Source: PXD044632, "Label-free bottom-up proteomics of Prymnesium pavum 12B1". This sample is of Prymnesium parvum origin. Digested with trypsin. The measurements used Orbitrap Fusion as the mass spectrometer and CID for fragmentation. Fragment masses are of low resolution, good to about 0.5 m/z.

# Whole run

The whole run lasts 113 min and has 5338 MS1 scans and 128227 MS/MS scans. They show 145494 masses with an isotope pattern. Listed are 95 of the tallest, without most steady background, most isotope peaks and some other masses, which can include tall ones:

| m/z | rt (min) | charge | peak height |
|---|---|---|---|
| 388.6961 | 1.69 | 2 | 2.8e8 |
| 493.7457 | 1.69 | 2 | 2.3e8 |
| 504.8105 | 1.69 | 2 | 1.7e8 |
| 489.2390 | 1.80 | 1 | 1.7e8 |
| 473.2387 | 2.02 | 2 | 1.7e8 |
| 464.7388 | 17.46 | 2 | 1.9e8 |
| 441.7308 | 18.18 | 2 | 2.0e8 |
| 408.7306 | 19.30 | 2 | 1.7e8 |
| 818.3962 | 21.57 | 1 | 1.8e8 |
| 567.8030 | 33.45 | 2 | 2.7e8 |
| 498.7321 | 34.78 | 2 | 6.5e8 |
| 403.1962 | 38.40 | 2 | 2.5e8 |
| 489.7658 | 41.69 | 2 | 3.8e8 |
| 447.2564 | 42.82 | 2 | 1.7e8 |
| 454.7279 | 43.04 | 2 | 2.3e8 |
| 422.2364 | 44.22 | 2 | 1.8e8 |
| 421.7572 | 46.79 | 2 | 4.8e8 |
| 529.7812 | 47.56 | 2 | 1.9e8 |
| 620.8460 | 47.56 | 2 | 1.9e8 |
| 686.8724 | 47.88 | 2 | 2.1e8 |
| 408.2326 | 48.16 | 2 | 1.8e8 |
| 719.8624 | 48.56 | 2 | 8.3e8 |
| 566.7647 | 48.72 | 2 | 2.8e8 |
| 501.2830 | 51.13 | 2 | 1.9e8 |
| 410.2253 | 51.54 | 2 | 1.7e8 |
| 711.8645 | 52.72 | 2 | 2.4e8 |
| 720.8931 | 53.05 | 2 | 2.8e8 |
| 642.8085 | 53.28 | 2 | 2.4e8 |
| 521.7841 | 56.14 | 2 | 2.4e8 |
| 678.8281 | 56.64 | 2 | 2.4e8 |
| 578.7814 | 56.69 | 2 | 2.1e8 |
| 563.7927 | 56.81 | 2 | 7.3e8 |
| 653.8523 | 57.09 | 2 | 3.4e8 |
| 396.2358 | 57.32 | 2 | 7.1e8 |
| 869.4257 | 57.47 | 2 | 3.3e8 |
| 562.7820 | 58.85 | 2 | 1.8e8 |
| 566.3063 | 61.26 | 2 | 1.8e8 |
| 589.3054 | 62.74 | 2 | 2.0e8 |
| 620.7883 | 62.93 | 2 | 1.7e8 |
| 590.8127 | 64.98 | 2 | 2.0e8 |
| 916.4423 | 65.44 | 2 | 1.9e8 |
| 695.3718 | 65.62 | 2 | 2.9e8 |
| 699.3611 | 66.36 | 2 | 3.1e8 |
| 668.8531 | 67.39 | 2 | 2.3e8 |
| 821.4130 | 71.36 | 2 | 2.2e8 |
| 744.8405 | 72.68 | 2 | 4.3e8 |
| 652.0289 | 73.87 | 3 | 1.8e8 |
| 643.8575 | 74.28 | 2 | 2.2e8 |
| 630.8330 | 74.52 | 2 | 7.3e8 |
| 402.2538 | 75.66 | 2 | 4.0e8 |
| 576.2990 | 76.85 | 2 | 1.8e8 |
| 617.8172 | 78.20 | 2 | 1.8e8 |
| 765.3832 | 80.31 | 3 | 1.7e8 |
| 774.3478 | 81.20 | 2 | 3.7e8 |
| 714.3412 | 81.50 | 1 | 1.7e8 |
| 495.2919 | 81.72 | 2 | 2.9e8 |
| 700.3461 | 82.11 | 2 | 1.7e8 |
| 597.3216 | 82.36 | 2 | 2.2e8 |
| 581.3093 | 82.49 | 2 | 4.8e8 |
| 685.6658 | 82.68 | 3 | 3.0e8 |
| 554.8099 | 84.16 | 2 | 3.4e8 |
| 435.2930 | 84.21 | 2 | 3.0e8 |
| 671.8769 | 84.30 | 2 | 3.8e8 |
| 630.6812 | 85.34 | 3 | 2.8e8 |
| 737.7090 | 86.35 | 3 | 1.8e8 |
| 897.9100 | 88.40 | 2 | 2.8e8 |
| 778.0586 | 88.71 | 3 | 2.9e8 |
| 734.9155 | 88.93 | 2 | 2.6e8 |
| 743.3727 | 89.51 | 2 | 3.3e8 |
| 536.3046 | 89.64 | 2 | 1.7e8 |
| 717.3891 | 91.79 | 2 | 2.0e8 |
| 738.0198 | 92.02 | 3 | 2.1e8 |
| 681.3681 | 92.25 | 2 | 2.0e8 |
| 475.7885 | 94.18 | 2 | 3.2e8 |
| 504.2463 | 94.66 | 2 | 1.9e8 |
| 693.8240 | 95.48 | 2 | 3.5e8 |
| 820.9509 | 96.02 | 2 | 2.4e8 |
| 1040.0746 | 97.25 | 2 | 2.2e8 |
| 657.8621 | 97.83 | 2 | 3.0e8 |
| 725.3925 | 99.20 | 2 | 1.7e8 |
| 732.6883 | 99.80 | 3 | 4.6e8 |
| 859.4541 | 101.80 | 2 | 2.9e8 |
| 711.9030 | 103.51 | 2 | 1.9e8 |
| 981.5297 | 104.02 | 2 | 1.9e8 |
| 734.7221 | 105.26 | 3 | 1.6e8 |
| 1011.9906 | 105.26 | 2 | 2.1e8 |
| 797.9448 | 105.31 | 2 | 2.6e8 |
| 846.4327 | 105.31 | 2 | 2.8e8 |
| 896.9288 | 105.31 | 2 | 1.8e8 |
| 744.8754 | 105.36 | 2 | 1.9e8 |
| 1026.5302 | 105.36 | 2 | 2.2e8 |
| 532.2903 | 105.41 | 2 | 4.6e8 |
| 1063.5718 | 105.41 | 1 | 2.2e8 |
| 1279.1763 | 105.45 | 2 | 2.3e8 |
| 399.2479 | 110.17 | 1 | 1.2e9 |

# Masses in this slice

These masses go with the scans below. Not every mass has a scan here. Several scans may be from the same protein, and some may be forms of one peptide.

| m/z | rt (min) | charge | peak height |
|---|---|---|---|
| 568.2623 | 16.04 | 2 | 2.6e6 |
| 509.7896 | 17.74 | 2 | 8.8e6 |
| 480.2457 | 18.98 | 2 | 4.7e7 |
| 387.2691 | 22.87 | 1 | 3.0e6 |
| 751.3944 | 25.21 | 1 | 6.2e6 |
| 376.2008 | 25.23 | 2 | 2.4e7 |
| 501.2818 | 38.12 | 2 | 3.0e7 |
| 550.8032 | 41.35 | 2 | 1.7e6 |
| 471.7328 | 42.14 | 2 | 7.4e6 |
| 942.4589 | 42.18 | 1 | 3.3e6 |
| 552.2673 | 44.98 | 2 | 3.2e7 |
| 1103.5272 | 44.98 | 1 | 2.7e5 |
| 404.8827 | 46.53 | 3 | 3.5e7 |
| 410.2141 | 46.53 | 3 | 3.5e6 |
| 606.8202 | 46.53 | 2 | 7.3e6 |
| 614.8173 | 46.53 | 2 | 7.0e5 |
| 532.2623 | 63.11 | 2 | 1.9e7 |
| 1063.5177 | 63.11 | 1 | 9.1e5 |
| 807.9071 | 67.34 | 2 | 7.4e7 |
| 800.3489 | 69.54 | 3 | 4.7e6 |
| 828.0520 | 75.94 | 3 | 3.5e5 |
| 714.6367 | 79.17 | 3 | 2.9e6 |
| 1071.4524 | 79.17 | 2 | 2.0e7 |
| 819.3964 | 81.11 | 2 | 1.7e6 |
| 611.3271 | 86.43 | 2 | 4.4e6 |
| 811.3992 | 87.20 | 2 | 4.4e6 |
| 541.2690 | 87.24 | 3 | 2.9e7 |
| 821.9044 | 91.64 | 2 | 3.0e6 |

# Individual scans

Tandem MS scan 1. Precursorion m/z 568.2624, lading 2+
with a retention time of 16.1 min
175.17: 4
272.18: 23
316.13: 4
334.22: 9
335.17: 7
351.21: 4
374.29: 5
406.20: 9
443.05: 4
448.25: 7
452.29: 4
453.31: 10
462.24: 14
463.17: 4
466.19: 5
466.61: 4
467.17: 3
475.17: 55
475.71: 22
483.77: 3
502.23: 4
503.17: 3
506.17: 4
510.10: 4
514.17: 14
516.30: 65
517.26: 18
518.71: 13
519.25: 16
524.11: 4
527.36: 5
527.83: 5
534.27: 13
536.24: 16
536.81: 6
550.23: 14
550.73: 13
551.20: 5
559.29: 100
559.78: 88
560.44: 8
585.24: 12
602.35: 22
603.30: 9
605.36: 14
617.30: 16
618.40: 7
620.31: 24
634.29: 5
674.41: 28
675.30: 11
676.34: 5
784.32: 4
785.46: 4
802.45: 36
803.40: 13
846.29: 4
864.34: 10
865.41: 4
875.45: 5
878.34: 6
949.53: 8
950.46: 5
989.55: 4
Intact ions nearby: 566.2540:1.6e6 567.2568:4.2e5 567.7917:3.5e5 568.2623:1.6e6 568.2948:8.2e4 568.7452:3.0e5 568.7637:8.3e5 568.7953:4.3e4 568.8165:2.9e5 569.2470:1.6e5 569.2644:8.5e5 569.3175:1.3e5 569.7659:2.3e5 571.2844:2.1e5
Best candidate: VSM(ox)QGTPM(ox)PR
P(correct): 99%
From: Plasma membrane ATPase (AB1Y20_014485, A0AB34IDV0)
Peaks accounted for:
- y1, 175.17
- y2, 272.18
- b3-H2O, 316.13
- b3, 334.22
- b4, 462.24
- b4 13C, 463.17
- y8^2, 475.17
- b5-NH3, 502.23
- y4, 516.30
- y4 13C, 517.26
- y9^2, 518.71
- b5, 519.25
- prec-H2O^2, 559.29
- b6-H2O, 602.35
- y5, 617.30
- y5 13C, 618.40
- b6, 620.31
- y6, 674.41
- y6 13C, 675.30
- y7-H2O, 784.32
- y7, 802.45
- y7 13C, 803.40
- b8-H2O, 846.29
- b8, 864.34
- b8 13C, 865.41
- y8, 949.53
- y8 13C, 950.46

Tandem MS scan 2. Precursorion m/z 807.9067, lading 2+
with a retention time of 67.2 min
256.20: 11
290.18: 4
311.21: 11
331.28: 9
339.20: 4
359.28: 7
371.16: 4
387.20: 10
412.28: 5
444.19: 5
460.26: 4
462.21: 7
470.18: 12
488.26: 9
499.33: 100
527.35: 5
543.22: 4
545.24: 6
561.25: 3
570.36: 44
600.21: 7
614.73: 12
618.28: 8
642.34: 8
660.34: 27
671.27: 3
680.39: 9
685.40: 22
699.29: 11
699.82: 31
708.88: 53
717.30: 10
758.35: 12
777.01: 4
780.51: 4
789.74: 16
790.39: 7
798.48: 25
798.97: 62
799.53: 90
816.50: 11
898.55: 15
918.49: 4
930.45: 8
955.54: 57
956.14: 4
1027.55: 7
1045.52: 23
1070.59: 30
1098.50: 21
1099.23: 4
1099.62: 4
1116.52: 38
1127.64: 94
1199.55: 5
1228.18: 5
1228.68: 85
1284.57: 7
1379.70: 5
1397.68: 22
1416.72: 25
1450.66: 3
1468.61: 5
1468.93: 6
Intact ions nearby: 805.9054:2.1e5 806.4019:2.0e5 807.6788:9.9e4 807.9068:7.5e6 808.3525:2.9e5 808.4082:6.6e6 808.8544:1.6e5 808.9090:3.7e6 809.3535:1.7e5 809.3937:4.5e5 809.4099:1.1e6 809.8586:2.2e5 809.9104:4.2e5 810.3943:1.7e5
Best candidate: VVGMTGDGVNDAPALAK
P(correct): 99%
From: Plasma membrane ATPase (AB1Y20_014485, A0AB34IDV0)
Peaks accounted for:
- b3, 256.20
- y3, 331.28
- a4, 359.28
- b4, 387.20
- a5, 460.26
- b5-H2O, 470.18
- b5, 488.26
- y5, 499.33
- b6-H2O, 527.35
- b6, 545.24
- y6, 570.36
- y13^2, 614.73
- b7-H2O, 642.34
- b7, 660.34
- y14^2, 680.39
- y7, 685.40
- b8-H2O, 699.29
- y15-H2O^2, 699.82
- y15^2, 708.88
- b8, 717.30
- y16^2, 758.35
- b9-H2O, 798.48
- prec-H2O^2, 798.97
- b9, 816.50
- y9, 898.55
- b10, 930.45
- y10, 955.54
- b11-H2O, 1027.55
- b11, 1045.52
- y11, 1070.59
- b12-H2O, 1098.50
- b12, 1116.52
- y12, 1127.64
- y13, 1228.68
- b14, 1284.57
- b15-H2O, 1379.70
- b15, 1397.68
- y15, 1416.72
- b16-H2O, 1450.66
- b16, 1468.93

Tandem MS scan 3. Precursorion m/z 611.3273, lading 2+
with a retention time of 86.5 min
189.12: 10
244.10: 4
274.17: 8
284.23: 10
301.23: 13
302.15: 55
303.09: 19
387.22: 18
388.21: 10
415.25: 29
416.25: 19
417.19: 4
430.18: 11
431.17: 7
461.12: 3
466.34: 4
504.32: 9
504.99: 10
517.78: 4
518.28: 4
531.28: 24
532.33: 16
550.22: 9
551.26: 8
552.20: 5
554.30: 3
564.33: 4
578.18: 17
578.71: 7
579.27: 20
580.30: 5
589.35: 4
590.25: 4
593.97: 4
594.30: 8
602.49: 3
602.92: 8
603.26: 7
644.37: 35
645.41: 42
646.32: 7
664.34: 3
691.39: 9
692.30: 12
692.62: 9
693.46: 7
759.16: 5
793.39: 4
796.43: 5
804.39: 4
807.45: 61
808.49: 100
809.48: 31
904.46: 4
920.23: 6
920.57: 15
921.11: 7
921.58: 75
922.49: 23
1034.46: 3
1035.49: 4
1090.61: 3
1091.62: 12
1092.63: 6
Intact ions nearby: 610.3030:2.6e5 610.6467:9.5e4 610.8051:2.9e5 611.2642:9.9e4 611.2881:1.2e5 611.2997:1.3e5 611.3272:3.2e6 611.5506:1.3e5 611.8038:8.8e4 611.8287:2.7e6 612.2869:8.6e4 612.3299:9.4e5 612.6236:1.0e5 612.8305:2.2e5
Best candidate: MGILYITEGPK
P(correct): 99%
From: Plasma membrane ATPase (AB1Y20_014485, A0AB34IDV0)
Peaks accounted for:
- b2, 189.12
- y2, 244.10
- a3, 274.17
- b3-H2O or y3-NH3, 284.23
- y3, 301.23
- b3, 302.15
- a4, 387.22
- b4, 415.25
- y4, 430.18
- y5, 531.28
- b5, 578.18
- prec-H2O^2, 602.49
- y6, 644.37
- b6, 691.39
- y7, 807.45
- y8, 920.57
- b8, 921.58
- b8 13C, 922.49
- y10, 1090.61

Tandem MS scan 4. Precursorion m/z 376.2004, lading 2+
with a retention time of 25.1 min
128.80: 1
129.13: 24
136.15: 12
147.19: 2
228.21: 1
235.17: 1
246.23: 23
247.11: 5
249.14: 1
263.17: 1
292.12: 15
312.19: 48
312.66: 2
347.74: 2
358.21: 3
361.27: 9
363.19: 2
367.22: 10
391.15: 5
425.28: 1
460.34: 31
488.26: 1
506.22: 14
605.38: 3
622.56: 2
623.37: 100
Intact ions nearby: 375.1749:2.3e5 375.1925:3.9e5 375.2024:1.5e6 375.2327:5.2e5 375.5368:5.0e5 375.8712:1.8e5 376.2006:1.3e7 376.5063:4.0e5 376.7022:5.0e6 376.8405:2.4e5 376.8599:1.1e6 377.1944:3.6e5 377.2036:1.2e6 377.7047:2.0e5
Best candidate: GAYVDVK
P(correct): 99%
From: Plasma membrane ATPase (AB1Y20_014485, A0AB34IDV0)
Peaks accounted for:
- b2, 129.13
- immonium Y, 136.15
- y1, 147.19
- y2, 246.23
- b3, 292.12
- y5^2, 312.19
- y6^2, 347.74
- y3, 361.27
- prec-H2O^2, 367.22
- b4, 391.15
- y4, 460.34
- b5-H2O, 488.26
- b5, 506.22
- y5, 623.37

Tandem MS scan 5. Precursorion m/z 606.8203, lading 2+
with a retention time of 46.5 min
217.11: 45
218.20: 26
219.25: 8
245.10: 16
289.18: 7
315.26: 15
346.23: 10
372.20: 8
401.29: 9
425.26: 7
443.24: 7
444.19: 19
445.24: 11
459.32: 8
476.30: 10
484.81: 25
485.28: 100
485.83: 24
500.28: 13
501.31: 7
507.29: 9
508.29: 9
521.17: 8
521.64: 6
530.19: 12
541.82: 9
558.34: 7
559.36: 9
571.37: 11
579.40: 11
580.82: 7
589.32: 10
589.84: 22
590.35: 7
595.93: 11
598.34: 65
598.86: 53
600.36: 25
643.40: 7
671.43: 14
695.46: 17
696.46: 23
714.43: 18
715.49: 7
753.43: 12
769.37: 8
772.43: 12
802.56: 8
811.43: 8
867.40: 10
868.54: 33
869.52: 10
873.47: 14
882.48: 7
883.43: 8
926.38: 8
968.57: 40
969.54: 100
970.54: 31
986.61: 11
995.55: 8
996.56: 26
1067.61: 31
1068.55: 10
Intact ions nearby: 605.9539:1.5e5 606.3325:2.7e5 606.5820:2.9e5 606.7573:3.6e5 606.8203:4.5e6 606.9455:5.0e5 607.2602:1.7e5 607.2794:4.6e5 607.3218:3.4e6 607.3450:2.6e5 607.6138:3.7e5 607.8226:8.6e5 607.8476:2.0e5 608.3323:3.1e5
Best candidate: MITGDHLNIAK
P(correct): 99%
From: Plasma membrane ATPase (AB1Y20_014485, A0AB34IDV0)
Peaks accounted for:
- a2, 217.11
- b2, 245.10
- b3, 346.23
- y8-H2O^2, 425.26
- y9^2, 484.81
- b5-H2O, 500.28
- y5, 558.34
- y6, 695.46
- y8, 867.40
- b8, 882.48
- y9, 968.57
- b9, 995.55

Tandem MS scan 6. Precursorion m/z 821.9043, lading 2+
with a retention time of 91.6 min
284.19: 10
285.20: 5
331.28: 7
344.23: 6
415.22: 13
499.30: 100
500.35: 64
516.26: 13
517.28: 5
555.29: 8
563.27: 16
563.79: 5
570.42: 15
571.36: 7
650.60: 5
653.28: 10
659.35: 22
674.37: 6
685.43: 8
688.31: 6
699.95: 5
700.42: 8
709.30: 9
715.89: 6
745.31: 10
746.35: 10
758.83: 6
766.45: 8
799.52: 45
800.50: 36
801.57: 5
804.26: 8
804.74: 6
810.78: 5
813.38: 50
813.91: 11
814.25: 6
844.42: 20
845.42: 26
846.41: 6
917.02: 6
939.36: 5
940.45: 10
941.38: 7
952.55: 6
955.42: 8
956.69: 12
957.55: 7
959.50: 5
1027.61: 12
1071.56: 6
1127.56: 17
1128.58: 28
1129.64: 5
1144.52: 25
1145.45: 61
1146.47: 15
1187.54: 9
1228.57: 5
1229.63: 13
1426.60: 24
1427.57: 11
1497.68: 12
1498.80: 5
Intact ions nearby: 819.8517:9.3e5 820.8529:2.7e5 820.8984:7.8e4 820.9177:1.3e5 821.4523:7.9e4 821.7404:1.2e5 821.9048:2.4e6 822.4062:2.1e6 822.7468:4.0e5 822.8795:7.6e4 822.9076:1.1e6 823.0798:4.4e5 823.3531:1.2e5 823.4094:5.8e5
Relative to scan 2, this peptide measures about 28.00 Da heavier. Recurring here: scan 2's y3, y5, y6, y7, y10, y12 and y13. Shifted by that mass: that scan's b3 to 284.19, b4 to 415.22, b5 to 516.26, b7 to 688.31, b8 to 745.31.
Best candidate: (fo)-VVGMTGDGVNDAPALAK
P(correct): 90%
From: Plasma membrane ATPase (AB1Y20_014485, A0AB34IDV0)
Peaks accounted for:
- b3, 284.19
- y3, 331.28
- b4, 415.22
- y5, 499.30
- b5, 516.26
- b5 13C, 517.28
- b6-H2O, 555.29
- y6, 570.42
- y6 13C, 571.36
- y7, 685.43
- b7, 688.31
- y15-H2O^2, 699.95
- b8, 745.31
- y8, 799.52
- prec-H2O^2, 813.38
- b9, 844.42
- b10-H2O, 940.45
- y10, 955.42
- y12, 1127.56
- b12, 1144.52
- y13, 1228.57
- y16-H2O, 1497.68

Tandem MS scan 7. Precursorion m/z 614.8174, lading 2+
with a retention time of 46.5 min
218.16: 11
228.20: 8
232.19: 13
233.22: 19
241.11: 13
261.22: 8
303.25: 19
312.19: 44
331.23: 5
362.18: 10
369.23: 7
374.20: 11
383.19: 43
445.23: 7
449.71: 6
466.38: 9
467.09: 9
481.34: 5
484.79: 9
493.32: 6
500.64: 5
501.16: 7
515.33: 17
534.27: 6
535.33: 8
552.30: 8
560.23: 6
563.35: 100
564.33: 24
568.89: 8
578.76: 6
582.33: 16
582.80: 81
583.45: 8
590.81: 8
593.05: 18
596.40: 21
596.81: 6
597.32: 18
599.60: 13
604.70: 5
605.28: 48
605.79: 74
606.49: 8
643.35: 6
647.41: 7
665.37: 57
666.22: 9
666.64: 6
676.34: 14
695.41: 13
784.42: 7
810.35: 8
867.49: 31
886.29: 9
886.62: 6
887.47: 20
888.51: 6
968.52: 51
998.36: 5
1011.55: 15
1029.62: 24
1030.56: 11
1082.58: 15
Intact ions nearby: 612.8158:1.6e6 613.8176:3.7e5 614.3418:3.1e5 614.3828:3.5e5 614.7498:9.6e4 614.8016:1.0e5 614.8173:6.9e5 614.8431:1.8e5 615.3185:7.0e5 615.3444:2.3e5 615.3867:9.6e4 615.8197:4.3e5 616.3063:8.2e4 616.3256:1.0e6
Against scan 5, the neutral mass is about 15.99 Da heavier. Shared peaks include scan 5's y6, y8, y9 and y9^2. Shifted by that mass: that scan's b2 to 261.22, b3 to 362.18, b9 to 1011.55.
Best candidate: M(ox)ITGDHLNIAK
P(correct): 95%
From: Plasma membrane ATPase (AB1Y20_014485, A0AB34IDV0)
Peaks accounted for:
- y2, 218.16
- a2, 233.22
- b2, 261.22
- y3, 331.23
- b3, 362.18
- y4, 445.23
- y9^2, 484.79
- b5, 534.27
- prec-H2O^2, 605.79
- a6, 643.35
- y6, 695.41
- b7, 784.42
- y8, 867.49
- y9, 968.52
- b9, 1011.55
- b10, 1082.58

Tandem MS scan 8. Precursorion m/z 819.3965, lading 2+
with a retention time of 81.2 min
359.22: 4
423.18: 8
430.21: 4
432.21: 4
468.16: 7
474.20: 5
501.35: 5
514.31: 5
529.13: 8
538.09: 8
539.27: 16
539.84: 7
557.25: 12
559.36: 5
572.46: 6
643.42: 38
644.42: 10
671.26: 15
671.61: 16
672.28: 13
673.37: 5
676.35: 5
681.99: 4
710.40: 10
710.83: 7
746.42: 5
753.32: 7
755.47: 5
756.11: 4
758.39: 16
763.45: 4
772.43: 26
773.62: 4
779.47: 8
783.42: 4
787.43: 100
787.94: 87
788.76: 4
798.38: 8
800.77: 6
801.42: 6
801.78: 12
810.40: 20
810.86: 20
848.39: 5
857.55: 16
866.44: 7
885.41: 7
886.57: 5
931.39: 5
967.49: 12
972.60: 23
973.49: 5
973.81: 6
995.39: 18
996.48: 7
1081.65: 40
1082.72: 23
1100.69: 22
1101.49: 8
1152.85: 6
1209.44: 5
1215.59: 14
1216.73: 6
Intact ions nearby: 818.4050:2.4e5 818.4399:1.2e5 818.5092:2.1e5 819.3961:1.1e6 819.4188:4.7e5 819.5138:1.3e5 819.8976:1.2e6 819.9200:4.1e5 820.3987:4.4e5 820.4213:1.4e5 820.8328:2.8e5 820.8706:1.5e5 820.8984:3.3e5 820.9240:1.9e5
Best candidate: M(ox)AGFDKDVDAAAAALR
P(correct): 99%
From: Plasma membrane ATPase (AB1Y20_014485, A0AB34IDV0)
Peaks accounted for:
- y3, 359.22
- b4, 423.18
- y4, 430.21
- y5, 501.35
- b5, 538.09
- y6, 572.46
- y7, 643.42
- y7 13C, 644.42
- y13^2, 681.99
- y14^2, 710.40
- a7, 753.32
- y8, 758.39
- b7-H2O, 763.45
- prec-H2O^2, 810.40
- y9, 857.55
- y10, 972.60
- y10 13C, 973.49
- b9, 995.39
- b9 13C, 996.48
- y11, 1100.69
- y11 13C, 1101.49
- y12, 1215.59
- y12 13C, 1216.73

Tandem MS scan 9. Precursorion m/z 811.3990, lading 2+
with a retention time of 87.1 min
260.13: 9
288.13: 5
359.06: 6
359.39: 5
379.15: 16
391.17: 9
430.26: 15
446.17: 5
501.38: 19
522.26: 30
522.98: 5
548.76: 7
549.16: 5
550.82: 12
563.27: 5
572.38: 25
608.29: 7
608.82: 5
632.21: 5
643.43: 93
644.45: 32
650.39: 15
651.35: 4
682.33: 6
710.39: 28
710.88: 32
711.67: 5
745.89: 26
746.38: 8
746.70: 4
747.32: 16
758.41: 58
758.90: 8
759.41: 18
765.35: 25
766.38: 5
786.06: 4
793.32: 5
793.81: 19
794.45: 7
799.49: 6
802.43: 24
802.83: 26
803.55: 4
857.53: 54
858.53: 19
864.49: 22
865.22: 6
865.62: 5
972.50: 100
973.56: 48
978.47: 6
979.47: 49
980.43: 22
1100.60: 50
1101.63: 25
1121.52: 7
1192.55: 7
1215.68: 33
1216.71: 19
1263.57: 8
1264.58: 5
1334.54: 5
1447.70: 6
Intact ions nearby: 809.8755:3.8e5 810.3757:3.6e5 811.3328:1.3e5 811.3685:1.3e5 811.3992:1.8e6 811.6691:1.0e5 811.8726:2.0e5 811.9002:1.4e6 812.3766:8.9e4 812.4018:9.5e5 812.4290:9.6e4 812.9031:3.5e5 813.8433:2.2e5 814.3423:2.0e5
Relative to scan 8, this peptide measures about 15.99 Da lighter. Shared peaks include that scan's y6, y7, y8, y9, y10, y11, y12 and y14^2. Shifted by that mass: that scan's b5 to 522.26, b9 to 979.47.
Best candidate: MAGFDKDVDAAAAALR
P(correct): 99%
From: Plasma membrane ATPase (AB1Y20_014485, A0AB34IDV0)
Peaks accounted for:
- b3, 260.13
- y2, 288.13
- y3, 359.39
- a4, 379.15
- y4, 430.26
- y5, 501.38
- b5, 522.26
- y11^2, 550.82
- y6, 572.38
- y12^2, 608.29
- y7, 643.43
- y7 13C, 644.45
- b6, 650.39
- b6 13C, 651.35
- y14^2, 710.39
- y15^2, 745.89
- b7-H2O, 747.32
- y8, 758.41
- b7, 765.35
- b7 13C, 766.38
- prec-H2O^2, 802.43
- y9, 857.53
- y9 13C, 858.53
- b8, 864.49
- y10, 972.50
- y10 13C, 973.56
- b9, 979.47
- b9 13C, 980.43
- y11, 1100.60
- y11 13C, 1101.63
- b11, 1121.52
- b12, 1192.55
- y12, 1215.68
- y12 13C, 1216.71
- b13, 1263.57
- b13 13C, 1264.58
- b14, 1334.54
- b15, 1447.70

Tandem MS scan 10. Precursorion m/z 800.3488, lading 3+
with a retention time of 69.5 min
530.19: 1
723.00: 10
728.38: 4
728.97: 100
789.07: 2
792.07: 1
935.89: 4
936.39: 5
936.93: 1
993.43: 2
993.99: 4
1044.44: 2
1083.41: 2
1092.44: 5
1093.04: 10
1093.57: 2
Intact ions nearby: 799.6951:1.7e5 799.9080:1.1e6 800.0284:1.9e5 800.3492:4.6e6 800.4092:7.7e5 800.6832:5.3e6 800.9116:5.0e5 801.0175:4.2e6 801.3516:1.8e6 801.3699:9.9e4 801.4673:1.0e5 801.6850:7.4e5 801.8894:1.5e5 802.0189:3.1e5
Best candidate: TDPTDGGQQWC(cam)VADYEATKEK
P(correct): 60%
From: Plasma membrane ATPase (AB1Y20_014485, A0AB34IDV0), if the peptide is right
Peaks accounted for:
- b5, 530.19
- y19^3, 728.38
- y16^2, 935.89
- y19^2, 1092.44

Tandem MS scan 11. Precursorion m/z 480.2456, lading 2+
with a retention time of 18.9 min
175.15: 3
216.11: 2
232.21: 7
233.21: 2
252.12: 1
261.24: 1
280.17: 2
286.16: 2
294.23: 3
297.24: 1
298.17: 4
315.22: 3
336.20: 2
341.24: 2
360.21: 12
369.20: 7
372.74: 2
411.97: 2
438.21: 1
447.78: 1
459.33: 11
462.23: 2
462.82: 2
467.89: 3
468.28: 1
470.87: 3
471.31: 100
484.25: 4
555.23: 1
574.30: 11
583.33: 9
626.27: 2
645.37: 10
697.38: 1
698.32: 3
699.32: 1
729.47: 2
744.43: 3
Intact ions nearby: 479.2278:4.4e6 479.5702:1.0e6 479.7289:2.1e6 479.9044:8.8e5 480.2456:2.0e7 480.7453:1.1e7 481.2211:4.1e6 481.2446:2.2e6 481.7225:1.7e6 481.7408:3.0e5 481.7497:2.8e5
Best candidate: QSVADVQGR
P(correct): 99%
From: Plasma membrane ATPase (AB1Y20_014485, A0AB34IDV0)
Peaks accounted for:
- y1, 175.15
- y2, 232.21
- b3-NH3, 298.17
- b3, 315.22
- y3, 360.21
- b4-NH3, 369.20
- y4, 459.33
- prec-H2O^2, 471.31
- b5-NH3, 484.25
- y5, 574.30
- b6-NH3, 583.33
- y6, 645.37
- y7, 744.43

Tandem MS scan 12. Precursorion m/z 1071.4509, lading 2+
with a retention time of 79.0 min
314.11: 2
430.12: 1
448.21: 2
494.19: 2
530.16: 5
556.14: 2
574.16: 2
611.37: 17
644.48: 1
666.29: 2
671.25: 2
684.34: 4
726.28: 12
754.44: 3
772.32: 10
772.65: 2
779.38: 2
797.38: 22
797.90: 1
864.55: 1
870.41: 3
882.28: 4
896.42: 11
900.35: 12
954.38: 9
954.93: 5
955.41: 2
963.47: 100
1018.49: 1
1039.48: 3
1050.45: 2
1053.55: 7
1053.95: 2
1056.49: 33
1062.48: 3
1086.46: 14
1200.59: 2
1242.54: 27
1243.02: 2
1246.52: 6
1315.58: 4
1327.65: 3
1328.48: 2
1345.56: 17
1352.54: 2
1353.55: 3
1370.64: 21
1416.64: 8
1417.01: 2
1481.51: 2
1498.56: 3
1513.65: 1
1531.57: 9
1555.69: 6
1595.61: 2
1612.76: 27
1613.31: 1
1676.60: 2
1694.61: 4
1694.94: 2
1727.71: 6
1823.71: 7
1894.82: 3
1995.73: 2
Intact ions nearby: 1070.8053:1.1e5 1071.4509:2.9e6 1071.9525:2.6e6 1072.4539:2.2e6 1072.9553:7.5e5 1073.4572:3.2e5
Best candidate: TDPTDGGQQWC(cam)VADYEATK
P(correct): 99%
From: Plasma membrane ATPase (AB1Y20_014485, A0AB34IDV0)
Peaks accounted for:
- b3, 314.11
- y4, 448.21
- b5, 530.16
- y5, 611.37
- y6, 726.28
- b8-H2O, 754.44
- b8, 772.32
- y7-H2O, 779.38
- y7, 797.38
- b9-H2O, 882.28
- y8, 896.42
- b9, 900.35
- y17-H2O^2, 954.38
- y17^2, 963.47
- y9-NH3, 1039.48
- y9, 1056.49
- prec-H2O^2, 1062.48
- b10, 1086.46
- y10, 1242.54
- b11, 1246.52
- b12-H2O, 1327.65
- b12, 1345.56
- y11-NH3, 1353.55
- y11, 1370.64
- b13, 1416.64
- y12, 1498.56
- b14-H2O, 1513.65
- b14, 1531.57
- y13, 1555.69
- y14, 1612.76
- b15, 1694.61
- y15, 1727.71
- b16, 1823.71
- b17, 1894.82

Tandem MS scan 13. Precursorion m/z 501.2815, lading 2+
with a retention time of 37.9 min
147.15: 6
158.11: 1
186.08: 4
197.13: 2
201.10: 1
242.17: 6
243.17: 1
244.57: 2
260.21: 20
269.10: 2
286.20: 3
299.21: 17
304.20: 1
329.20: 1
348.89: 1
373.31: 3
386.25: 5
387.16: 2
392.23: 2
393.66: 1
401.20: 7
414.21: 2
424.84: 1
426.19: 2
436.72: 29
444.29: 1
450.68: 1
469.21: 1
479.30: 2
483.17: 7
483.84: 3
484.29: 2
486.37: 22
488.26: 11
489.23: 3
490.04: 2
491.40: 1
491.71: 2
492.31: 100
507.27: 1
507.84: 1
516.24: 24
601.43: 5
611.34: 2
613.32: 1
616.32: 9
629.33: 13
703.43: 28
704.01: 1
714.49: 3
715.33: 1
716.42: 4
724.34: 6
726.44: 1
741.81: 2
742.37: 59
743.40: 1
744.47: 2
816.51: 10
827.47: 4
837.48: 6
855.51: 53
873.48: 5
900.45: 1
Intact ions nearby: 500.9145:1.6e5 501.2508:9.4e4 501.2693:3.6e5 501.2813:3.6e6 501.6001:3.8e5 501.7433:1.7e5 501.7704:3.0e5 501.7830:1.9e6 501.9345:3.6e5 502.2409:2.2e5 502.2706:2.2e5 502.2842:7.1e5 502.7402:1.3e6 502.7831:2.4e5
Best candidate: ERDDLILK
P(correct): 99%
From: Plasma membrane ATPase (AB1Y20_014485, A0AB34IDV0)
Peaks accounted for:
- y1, 147.15
- y2-H2O, 242.17
- y2, 260.21
- b2, 286.20
- b3, 401.20
- y7^2, 436.72
- y4, 486.37
- a4, 488.26
- prec-H2O^2, 492.31
- b4, 516.24
- y5, 601.43
- b5, 629.33
- a6, 714.49
- y6, 716.42
- b6-H2O, 724.34
- b6, 742.37
- b6 13C, 743.40
- a7, 827.47
- b7-H2O, 837.48
- b7, 855.51

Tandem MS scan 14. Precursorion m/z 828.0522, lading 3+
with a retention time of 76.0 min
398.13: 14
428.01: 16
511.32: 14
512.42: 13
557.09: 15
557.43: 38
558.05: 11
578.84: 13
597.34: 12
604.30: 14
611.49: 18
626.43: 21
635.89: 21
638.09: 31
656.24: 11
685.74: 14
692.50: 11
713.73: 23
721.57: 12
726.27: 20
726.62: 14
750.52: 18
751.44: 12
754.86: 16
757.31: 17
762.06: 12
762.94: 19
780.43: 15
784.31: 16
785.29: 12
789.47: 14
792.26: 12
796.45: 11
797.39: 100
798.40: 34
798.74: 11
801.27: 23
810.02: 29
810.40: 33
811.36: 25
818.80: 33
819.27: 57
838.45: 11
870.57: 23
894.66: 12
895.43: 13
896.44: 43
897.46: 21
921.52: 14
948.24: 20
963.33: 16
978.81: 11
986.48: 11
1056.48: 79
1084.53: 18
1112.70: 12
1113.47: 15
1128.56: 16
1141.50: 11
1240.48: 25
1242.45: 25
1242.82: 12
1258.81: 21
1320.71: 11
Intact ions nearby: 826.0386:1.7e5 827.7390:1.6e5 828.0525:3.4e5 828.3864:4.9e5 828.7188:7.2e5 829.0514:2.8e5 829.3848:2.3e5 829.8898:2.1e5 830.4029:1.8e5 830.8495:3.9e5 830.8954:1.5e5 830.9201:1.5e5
Compared with scan 12, this peptide measures about 340.25 Da heavier. The peaks in common include that scan's y5, y6, y7, y8, y9, y10 and y17^2. Shifted by that mass: scan 12's b5 to 870.57 (b8 here), b8 to 1112.70 (b11 here), b9 to 1240.48 (b12 here).
Best candidate: VLKTDPTDGGQQWC(cam)VADYEATK
P(correct): 90%
From: Plasma membrane ATPase (AB1Y20_014485, A0AB34IDV0)
Peaks accounted for:
- b5, 557.43
- y5, 611.49
- y11^2, 685.74
- b13^2, 713.73
- y6, 726.27
- y7, 797.39
- y7 13C, 798.40
- b8, 870.57
- y8, 896.44
- y8 13C, 897.46
- y17^2, 963.33
- y9, 1056.48
- b11, 1112.70
- b12, 1240.48
- y10, 1242.45

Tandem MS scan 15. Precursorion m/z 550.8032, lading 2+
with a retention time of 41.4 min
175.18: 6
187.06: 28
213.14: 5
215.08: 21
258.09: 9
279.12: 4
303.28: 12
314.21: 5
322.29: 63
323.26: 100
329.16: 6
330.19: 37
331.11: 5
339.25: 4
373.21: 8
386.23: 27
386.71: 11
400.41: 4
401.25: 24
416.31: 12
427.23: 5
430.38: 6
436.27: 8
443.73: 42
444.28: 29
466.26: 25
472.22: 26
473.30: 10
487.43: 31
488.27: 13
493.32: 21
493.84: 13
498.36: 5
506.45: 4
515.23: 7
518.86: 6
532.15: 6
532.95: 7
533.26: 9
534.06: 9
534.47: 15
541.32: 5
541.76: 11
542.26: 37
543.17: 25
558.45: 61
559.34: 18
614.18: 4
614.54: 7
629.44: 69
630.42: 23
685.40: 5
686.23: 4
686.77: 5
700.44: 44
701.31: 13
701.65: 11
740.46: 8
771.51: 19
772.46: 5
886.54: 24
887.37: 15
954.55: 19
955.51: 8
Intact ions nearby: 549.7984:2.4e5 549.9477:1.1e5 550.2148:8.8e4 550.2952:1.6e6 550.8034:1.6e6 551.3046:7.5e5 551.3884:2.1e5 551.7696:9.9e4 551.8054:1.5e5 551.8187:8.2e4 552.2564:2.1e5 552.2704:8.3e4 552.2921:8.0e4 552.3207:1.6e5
Best candidate: DVDAAAAALRK
P(correct): 99%
From: Plasma membrane ATPase (AB1Y20_014485, A0AB34IDV0)
Peaks accounted for:
- a2, 187.06
- b2, 215.08
- y2, 303.28
- b3, 330.19
- a4, 373.21
- y8^2, 386.23
- b4, 401.25
- y3, 416.31
- y9^2, 443.73
- b5, 472.22
- b5 13C, 473.30
- y4, 487.43
- y4 13C, 488.27
- y10^2, 493.32
- a6, 515.23
- y5-NH3, 541.32
- prec-H2O^2, 542.26
- y5, 558.45
- y5 13C, 559.34
- b7, 614.18
- y6, 629.44
- y6 13C, 630.42
- b8, 685.40
- y7, 700.44
- y7 13C, 701.31
- y8, 771.51
- y8 13C, 772.46
- y9, 886.54
- y9 13C, 887.37
- b10, 954.55
- b10 13C, 955.51

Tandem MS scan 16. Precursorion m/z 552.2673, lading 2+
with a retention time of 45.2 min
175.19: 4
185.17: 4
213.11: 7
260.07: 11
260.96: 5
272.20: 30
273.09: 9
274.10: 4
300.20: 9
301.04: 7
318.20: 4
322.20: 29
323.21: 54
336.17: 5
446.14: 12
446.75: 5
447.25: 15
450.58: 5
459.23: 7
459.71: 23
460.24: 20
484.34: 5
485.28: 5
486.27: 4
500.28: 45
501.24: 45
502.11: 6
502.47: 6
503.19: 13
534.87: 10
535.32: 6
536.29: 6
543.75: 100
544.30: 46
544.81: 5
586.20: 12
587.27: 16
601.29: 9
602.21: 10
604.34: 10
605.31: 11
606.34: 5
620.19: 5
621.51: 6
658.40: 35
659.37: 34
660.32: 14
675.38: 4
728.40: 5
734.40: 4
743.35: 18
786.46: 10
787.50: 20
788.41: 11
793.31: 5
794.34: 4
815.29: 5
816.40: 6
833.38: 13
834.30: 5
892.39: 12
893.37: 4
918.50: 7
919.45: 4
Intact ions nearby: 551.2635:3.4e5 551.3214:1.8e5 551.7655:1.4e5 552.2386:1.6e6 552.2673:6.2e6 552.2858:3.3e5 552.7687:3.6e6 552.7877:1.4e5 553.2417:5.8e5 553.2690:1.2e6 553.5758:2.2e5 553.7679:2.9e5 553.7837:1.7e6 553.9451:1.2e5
Best candidate: VSMQGTPMPR
P(correct): 99%
From: Plasma membrane ATPase (AB1Y20_014485, A0AB34IDV0)
Peaks accounted for:
- y1, 175.19
- y2, 272.20
- b3-H2O, 300.20
- b3, 318.20
- b4, 446.14
- y8^2, 459.71
- y4, 500.28
- b5, 503.19
- prec-H2O^2, 543.75
- b6-H2O, 586.20
- b6-NH3, 587.27
- y5, 601.29
- b6, 604.34
- y6, 658.40
- y7, 786.46
- b8-NH3, 815.29

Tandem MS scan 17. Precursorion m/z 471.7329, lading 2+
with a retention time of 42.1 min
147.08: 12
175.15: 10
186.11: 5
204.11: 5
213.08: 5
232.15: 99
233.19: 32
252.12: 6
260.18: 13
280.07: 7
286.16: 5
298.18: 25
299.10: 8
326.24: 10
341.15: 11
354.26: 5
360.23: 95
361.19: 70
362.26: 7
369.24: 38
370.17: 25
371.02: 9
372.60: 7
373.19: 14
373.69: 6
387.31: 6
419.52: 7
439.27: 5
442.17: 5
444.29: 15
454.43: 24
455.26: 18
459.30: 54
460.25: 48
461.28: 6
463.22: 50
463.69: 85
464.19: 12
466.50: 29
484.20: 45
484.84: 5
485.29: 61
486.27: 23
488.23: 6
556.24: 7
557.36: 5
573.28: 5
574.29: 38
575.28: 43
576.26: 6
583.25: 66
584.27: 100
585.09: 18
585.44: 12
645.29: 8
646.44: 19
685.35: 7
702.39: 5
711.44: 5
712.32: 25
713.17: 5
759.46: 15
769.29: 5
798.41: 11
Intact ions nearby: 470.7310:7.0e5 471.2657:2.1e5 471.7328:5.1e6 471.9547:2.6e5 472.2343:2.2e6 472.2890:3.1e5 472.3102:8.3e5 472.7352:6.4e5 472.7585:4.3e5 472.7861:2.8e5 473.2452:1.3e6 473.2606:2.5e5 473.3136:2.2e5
Compared with scan 11, the neutral mass is about 17.03 Da lighter. Recurring here: scan 11's y1, y2, y3, y4, y5 and y6. Moved by the same mass: that scan's b3 to 298.18.
Best candidate: (pyro)-QSVADVQGR
P(correct): 99%
From: Plasma membrane ATPase (AB1Y20_014485, A0AB34IDV0)
Peaks accounted for:
- y1, 175.15
- y2, 232.15
- b3-H2O, 280.07
- b3, 298.18
- y3, 360.23
- b4, 369.24
- y7^2, 373.19
- y4-NH3, 442.17
- y4, 459.30
- prec-H2O^2, 463.22
- b5, 484.20
- y5-H2O, 556.24
- y5, 574.29
- b6, 583.25
- y6, 645.29
- b7, 711.44

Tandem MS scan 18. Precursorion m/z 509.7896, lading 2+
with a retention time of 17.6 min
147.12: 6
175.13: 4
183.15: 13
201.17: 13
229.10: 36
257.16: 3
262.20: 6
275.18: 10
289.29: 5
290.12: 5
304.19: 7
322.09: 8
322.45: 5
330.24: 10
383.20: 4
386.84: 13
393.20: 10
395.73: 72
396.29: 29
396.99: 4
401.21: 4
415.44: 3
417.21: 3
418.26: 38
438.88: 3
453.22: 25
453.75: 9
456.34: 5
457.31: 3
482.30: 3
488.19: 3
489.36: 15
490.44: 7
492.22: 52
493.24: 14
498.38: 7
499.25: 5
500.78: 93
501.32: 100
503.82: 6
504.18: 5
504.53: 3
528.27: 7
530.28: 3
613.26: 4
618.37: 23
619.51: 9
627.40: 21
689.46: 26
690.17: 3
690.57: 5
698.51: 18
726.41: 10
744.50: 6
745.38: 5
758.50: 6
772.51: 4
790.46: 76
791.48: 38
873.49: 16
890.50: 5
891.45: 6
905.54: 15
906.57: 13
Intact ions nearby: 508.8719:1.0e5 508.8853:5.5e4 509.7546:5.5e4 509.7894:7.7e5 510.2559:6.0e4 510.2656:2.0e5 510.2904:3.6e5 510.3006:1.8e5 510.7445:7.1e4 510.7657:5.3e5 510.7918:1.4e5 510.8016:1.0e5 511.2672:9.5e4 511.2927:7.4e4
Best candidate: IDTAETIKK
P(correct): 99%
From: Plasma membrane ATPase (AB1Y20_014485, A0AB34IDV0)
Peaks accounted for:
- y1, 147.12
- a2, 201.17
- b2, 229.10
- y2-H2O, 257.16
- y2, 275.18
- b3, 330.24
- b4-H2O, 383.20
- y7-H2O^2, 386.84
- y7^2, 395.73
- b4, 401.21
- y8^2, 453.22
- y4, 489.36
- prec-H2O^2, 500.78
- b5, 530.28
- b6-H2O, 613.26
- y5, 618.37
- y5 13C, 619.51
- y6, 689.46
- b7-H2O, 726.41
- b7, 744.50
- y7-H2O, 772.51
- y7, 790.46
- y7 13C, 791.48
- y8, 905.54

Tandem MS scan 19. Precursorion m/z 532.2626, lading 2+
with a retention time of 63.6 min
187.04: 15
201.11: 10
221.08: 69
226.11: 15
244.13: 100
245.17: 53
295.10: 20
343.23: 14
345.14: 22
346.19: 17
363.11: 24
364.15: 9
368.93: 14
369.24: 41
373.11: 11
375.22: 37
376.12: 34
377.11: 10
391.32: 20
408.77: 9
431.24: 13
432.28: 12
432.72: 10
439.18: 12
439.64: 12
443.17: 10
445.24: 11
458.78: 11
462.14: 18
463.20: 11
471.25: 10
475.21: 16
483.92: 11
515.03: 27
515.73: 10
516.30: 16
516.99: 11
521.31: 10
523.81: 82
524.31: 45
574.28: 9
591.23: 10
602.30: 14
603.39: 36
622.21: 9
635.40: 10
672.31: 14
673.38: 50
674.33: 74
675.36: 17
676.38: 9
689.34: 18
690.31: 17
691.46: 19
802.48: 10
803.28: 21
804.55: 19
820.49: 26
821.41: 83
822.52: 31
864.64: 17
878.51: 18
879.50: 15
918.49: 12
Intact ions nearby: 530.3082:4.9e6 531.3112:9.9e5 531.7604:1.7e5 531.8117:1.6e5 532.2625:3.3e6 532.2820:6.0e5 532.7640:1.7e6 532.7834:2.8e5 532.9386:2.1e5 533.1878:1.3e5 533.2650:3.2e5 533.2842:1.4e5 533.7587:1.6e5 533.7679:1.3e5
Best candidate: ADGFAQVMPK
P(correct): 99%
From: Plasma membrane ATPase (AB1Y20_014485, A0AB34IDV0)
Peaks accounted for:
- b2, 187.04
- b3-H2O, 226.11
- b3 or y2, 244.13
- a4, 363.11
- b4-H2O, 373.11
- y3, 375.22
- b4, 391.32
- b5, 462.14
- y5, 602.30
- b7-NH3, 672.31
- y6, 673.38
- b7, 689.34
- y7, 820.49

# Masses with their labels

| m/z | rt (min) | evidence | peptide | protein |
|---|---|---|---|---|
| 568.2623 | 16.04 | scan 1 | VSM(ox)QGTPM(ox)PR | Plasma membrane ATPase (A0AB34IDV0) |
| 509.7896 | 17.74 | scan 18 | IDTAETIKK | Plasma membrane ATPase (A0AB34IDV0) |
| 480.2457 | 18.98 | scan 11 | QSVADVQGR | Plasma membrane ATPase (A0AB34IDV0) |
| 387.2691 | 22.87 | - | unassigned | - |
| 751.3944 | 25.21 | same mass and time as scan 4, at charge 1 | GAYVDVK | Plasma membrane ATPase (A0AB34IDV0) |
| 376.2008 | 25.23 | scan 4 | GAYVDVK | Plasma membrane ATPase (A0AB34IDV0) |
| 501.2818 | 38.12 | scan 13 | ERDDLILK | Plasma membrane ATPase (A0AB34IDV0) |
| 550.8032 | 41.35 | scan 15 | DVDAAAAALRK | Plasma membrane ATPase (A0AB34IDV0) |
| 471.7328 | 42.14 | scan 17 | (pyro)-QSVADVQGR | Plasma membrane ATPase (A0AB34IDV0) |
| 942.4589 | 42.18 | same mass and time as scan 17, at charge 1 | (pyro)-QSVADVQGR | Plasma membrane ATPase (A0AB34IDV0) |
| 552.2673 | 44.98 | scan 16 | VSMQGTPMPR | Plasma membrane ATPase (A0AB34IDV0) |
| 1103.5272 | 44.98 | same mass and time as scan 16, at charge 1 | VSMQGTPMPR | Plasma membrane ATPase (A0AB34IDV0) |
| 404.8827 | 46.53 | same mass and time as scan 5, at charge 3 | MITGDHLNIAK | Plasma membrane ATPase (A0AB34IDV0) |
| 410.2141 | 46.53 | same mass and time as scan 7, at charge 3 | M(ox)ITGDHLNIAK | Plasma membrane ATPase (A0AB34IDV0) |
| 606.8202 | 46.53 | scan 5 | MITGDHLNIAK | Plasma membrane ATPase (A0AB34IDV0) |
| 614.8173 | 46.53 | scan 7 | M(ox)ITGDHLNIAK | Plasma membrane ATPase (A0AB34IDV0) |
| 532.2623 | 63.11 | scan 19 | ADGFAQVMPK | Plasma membrane ATPase (A0AB34IDV0) |
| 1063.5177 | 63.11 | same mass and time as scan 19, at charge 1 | ADGFAQVMPK | Plasma membrane ATPase (A0AB34IDV0) |
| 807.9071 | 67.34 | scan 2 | VVGMTGDGVNDAPALAK | Plasma membrane ATPase (A0AB34IDV0) |
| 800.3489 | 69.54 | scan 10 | TDPTDGGQQWC(cam)VADYEATKEK (uncertain) | Plasma membrane ATPase (A0AB34IDV0), if the peptide is right |
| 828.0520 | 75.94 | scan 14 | VLKTDPTDGGQQWC(cam)VADYEATK | Plasma membrane ATPase (A0AB34IDV0) |
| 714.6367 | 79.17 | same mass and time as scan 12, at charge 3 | TDPTDGGQQWC(cam)VADYEATK | Plasma membrane ATPase (A0AB34IDV0) |
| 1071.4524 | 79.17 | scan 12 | TDPTDGGQQWC(cam)VADYEATK | Plasma membrane ATPase (A0AB34IDV0) |
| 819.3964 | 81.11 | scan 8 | M(ox)AGFDKDVDAAAAALR | Plasma membrane ATPase (A0AB34IDV0) |
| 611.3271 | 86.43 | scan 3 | MGILYITEGPK | Plasma membrane ATPase (A0AB34IDV0) |
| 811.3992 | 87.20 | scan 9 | MAGFDKDVDAAAAALR | Plasma membrane ATPase (A0AB34IDV0) |
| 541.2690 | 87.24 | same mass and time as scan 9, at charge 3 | MAGFDKDVDAAAAALR | Plasma membrane ATPase (A0AB34IDV0) |
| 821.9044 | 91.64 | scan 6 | (fo)-VVGMTGDGVNDAPALAK | Plasma membrane ATPase (A0AB34IDV0) |

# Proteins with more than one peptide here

- Scans 1, 2, 3, 4, 5, 6, 7, 8, 9, 11, 12, 13, 14, 15, 16, 17, 18 and 19: 13 peptides of Plasma membrane ATPase (AB1Y20_014485, A0AB34IDV0). These scans cover residues 375-391, 431-452, 495-503, 506-523, 547-564, 579-595, 827-846 and 876-885 of its 885 residues. Scan 10 may belong here too.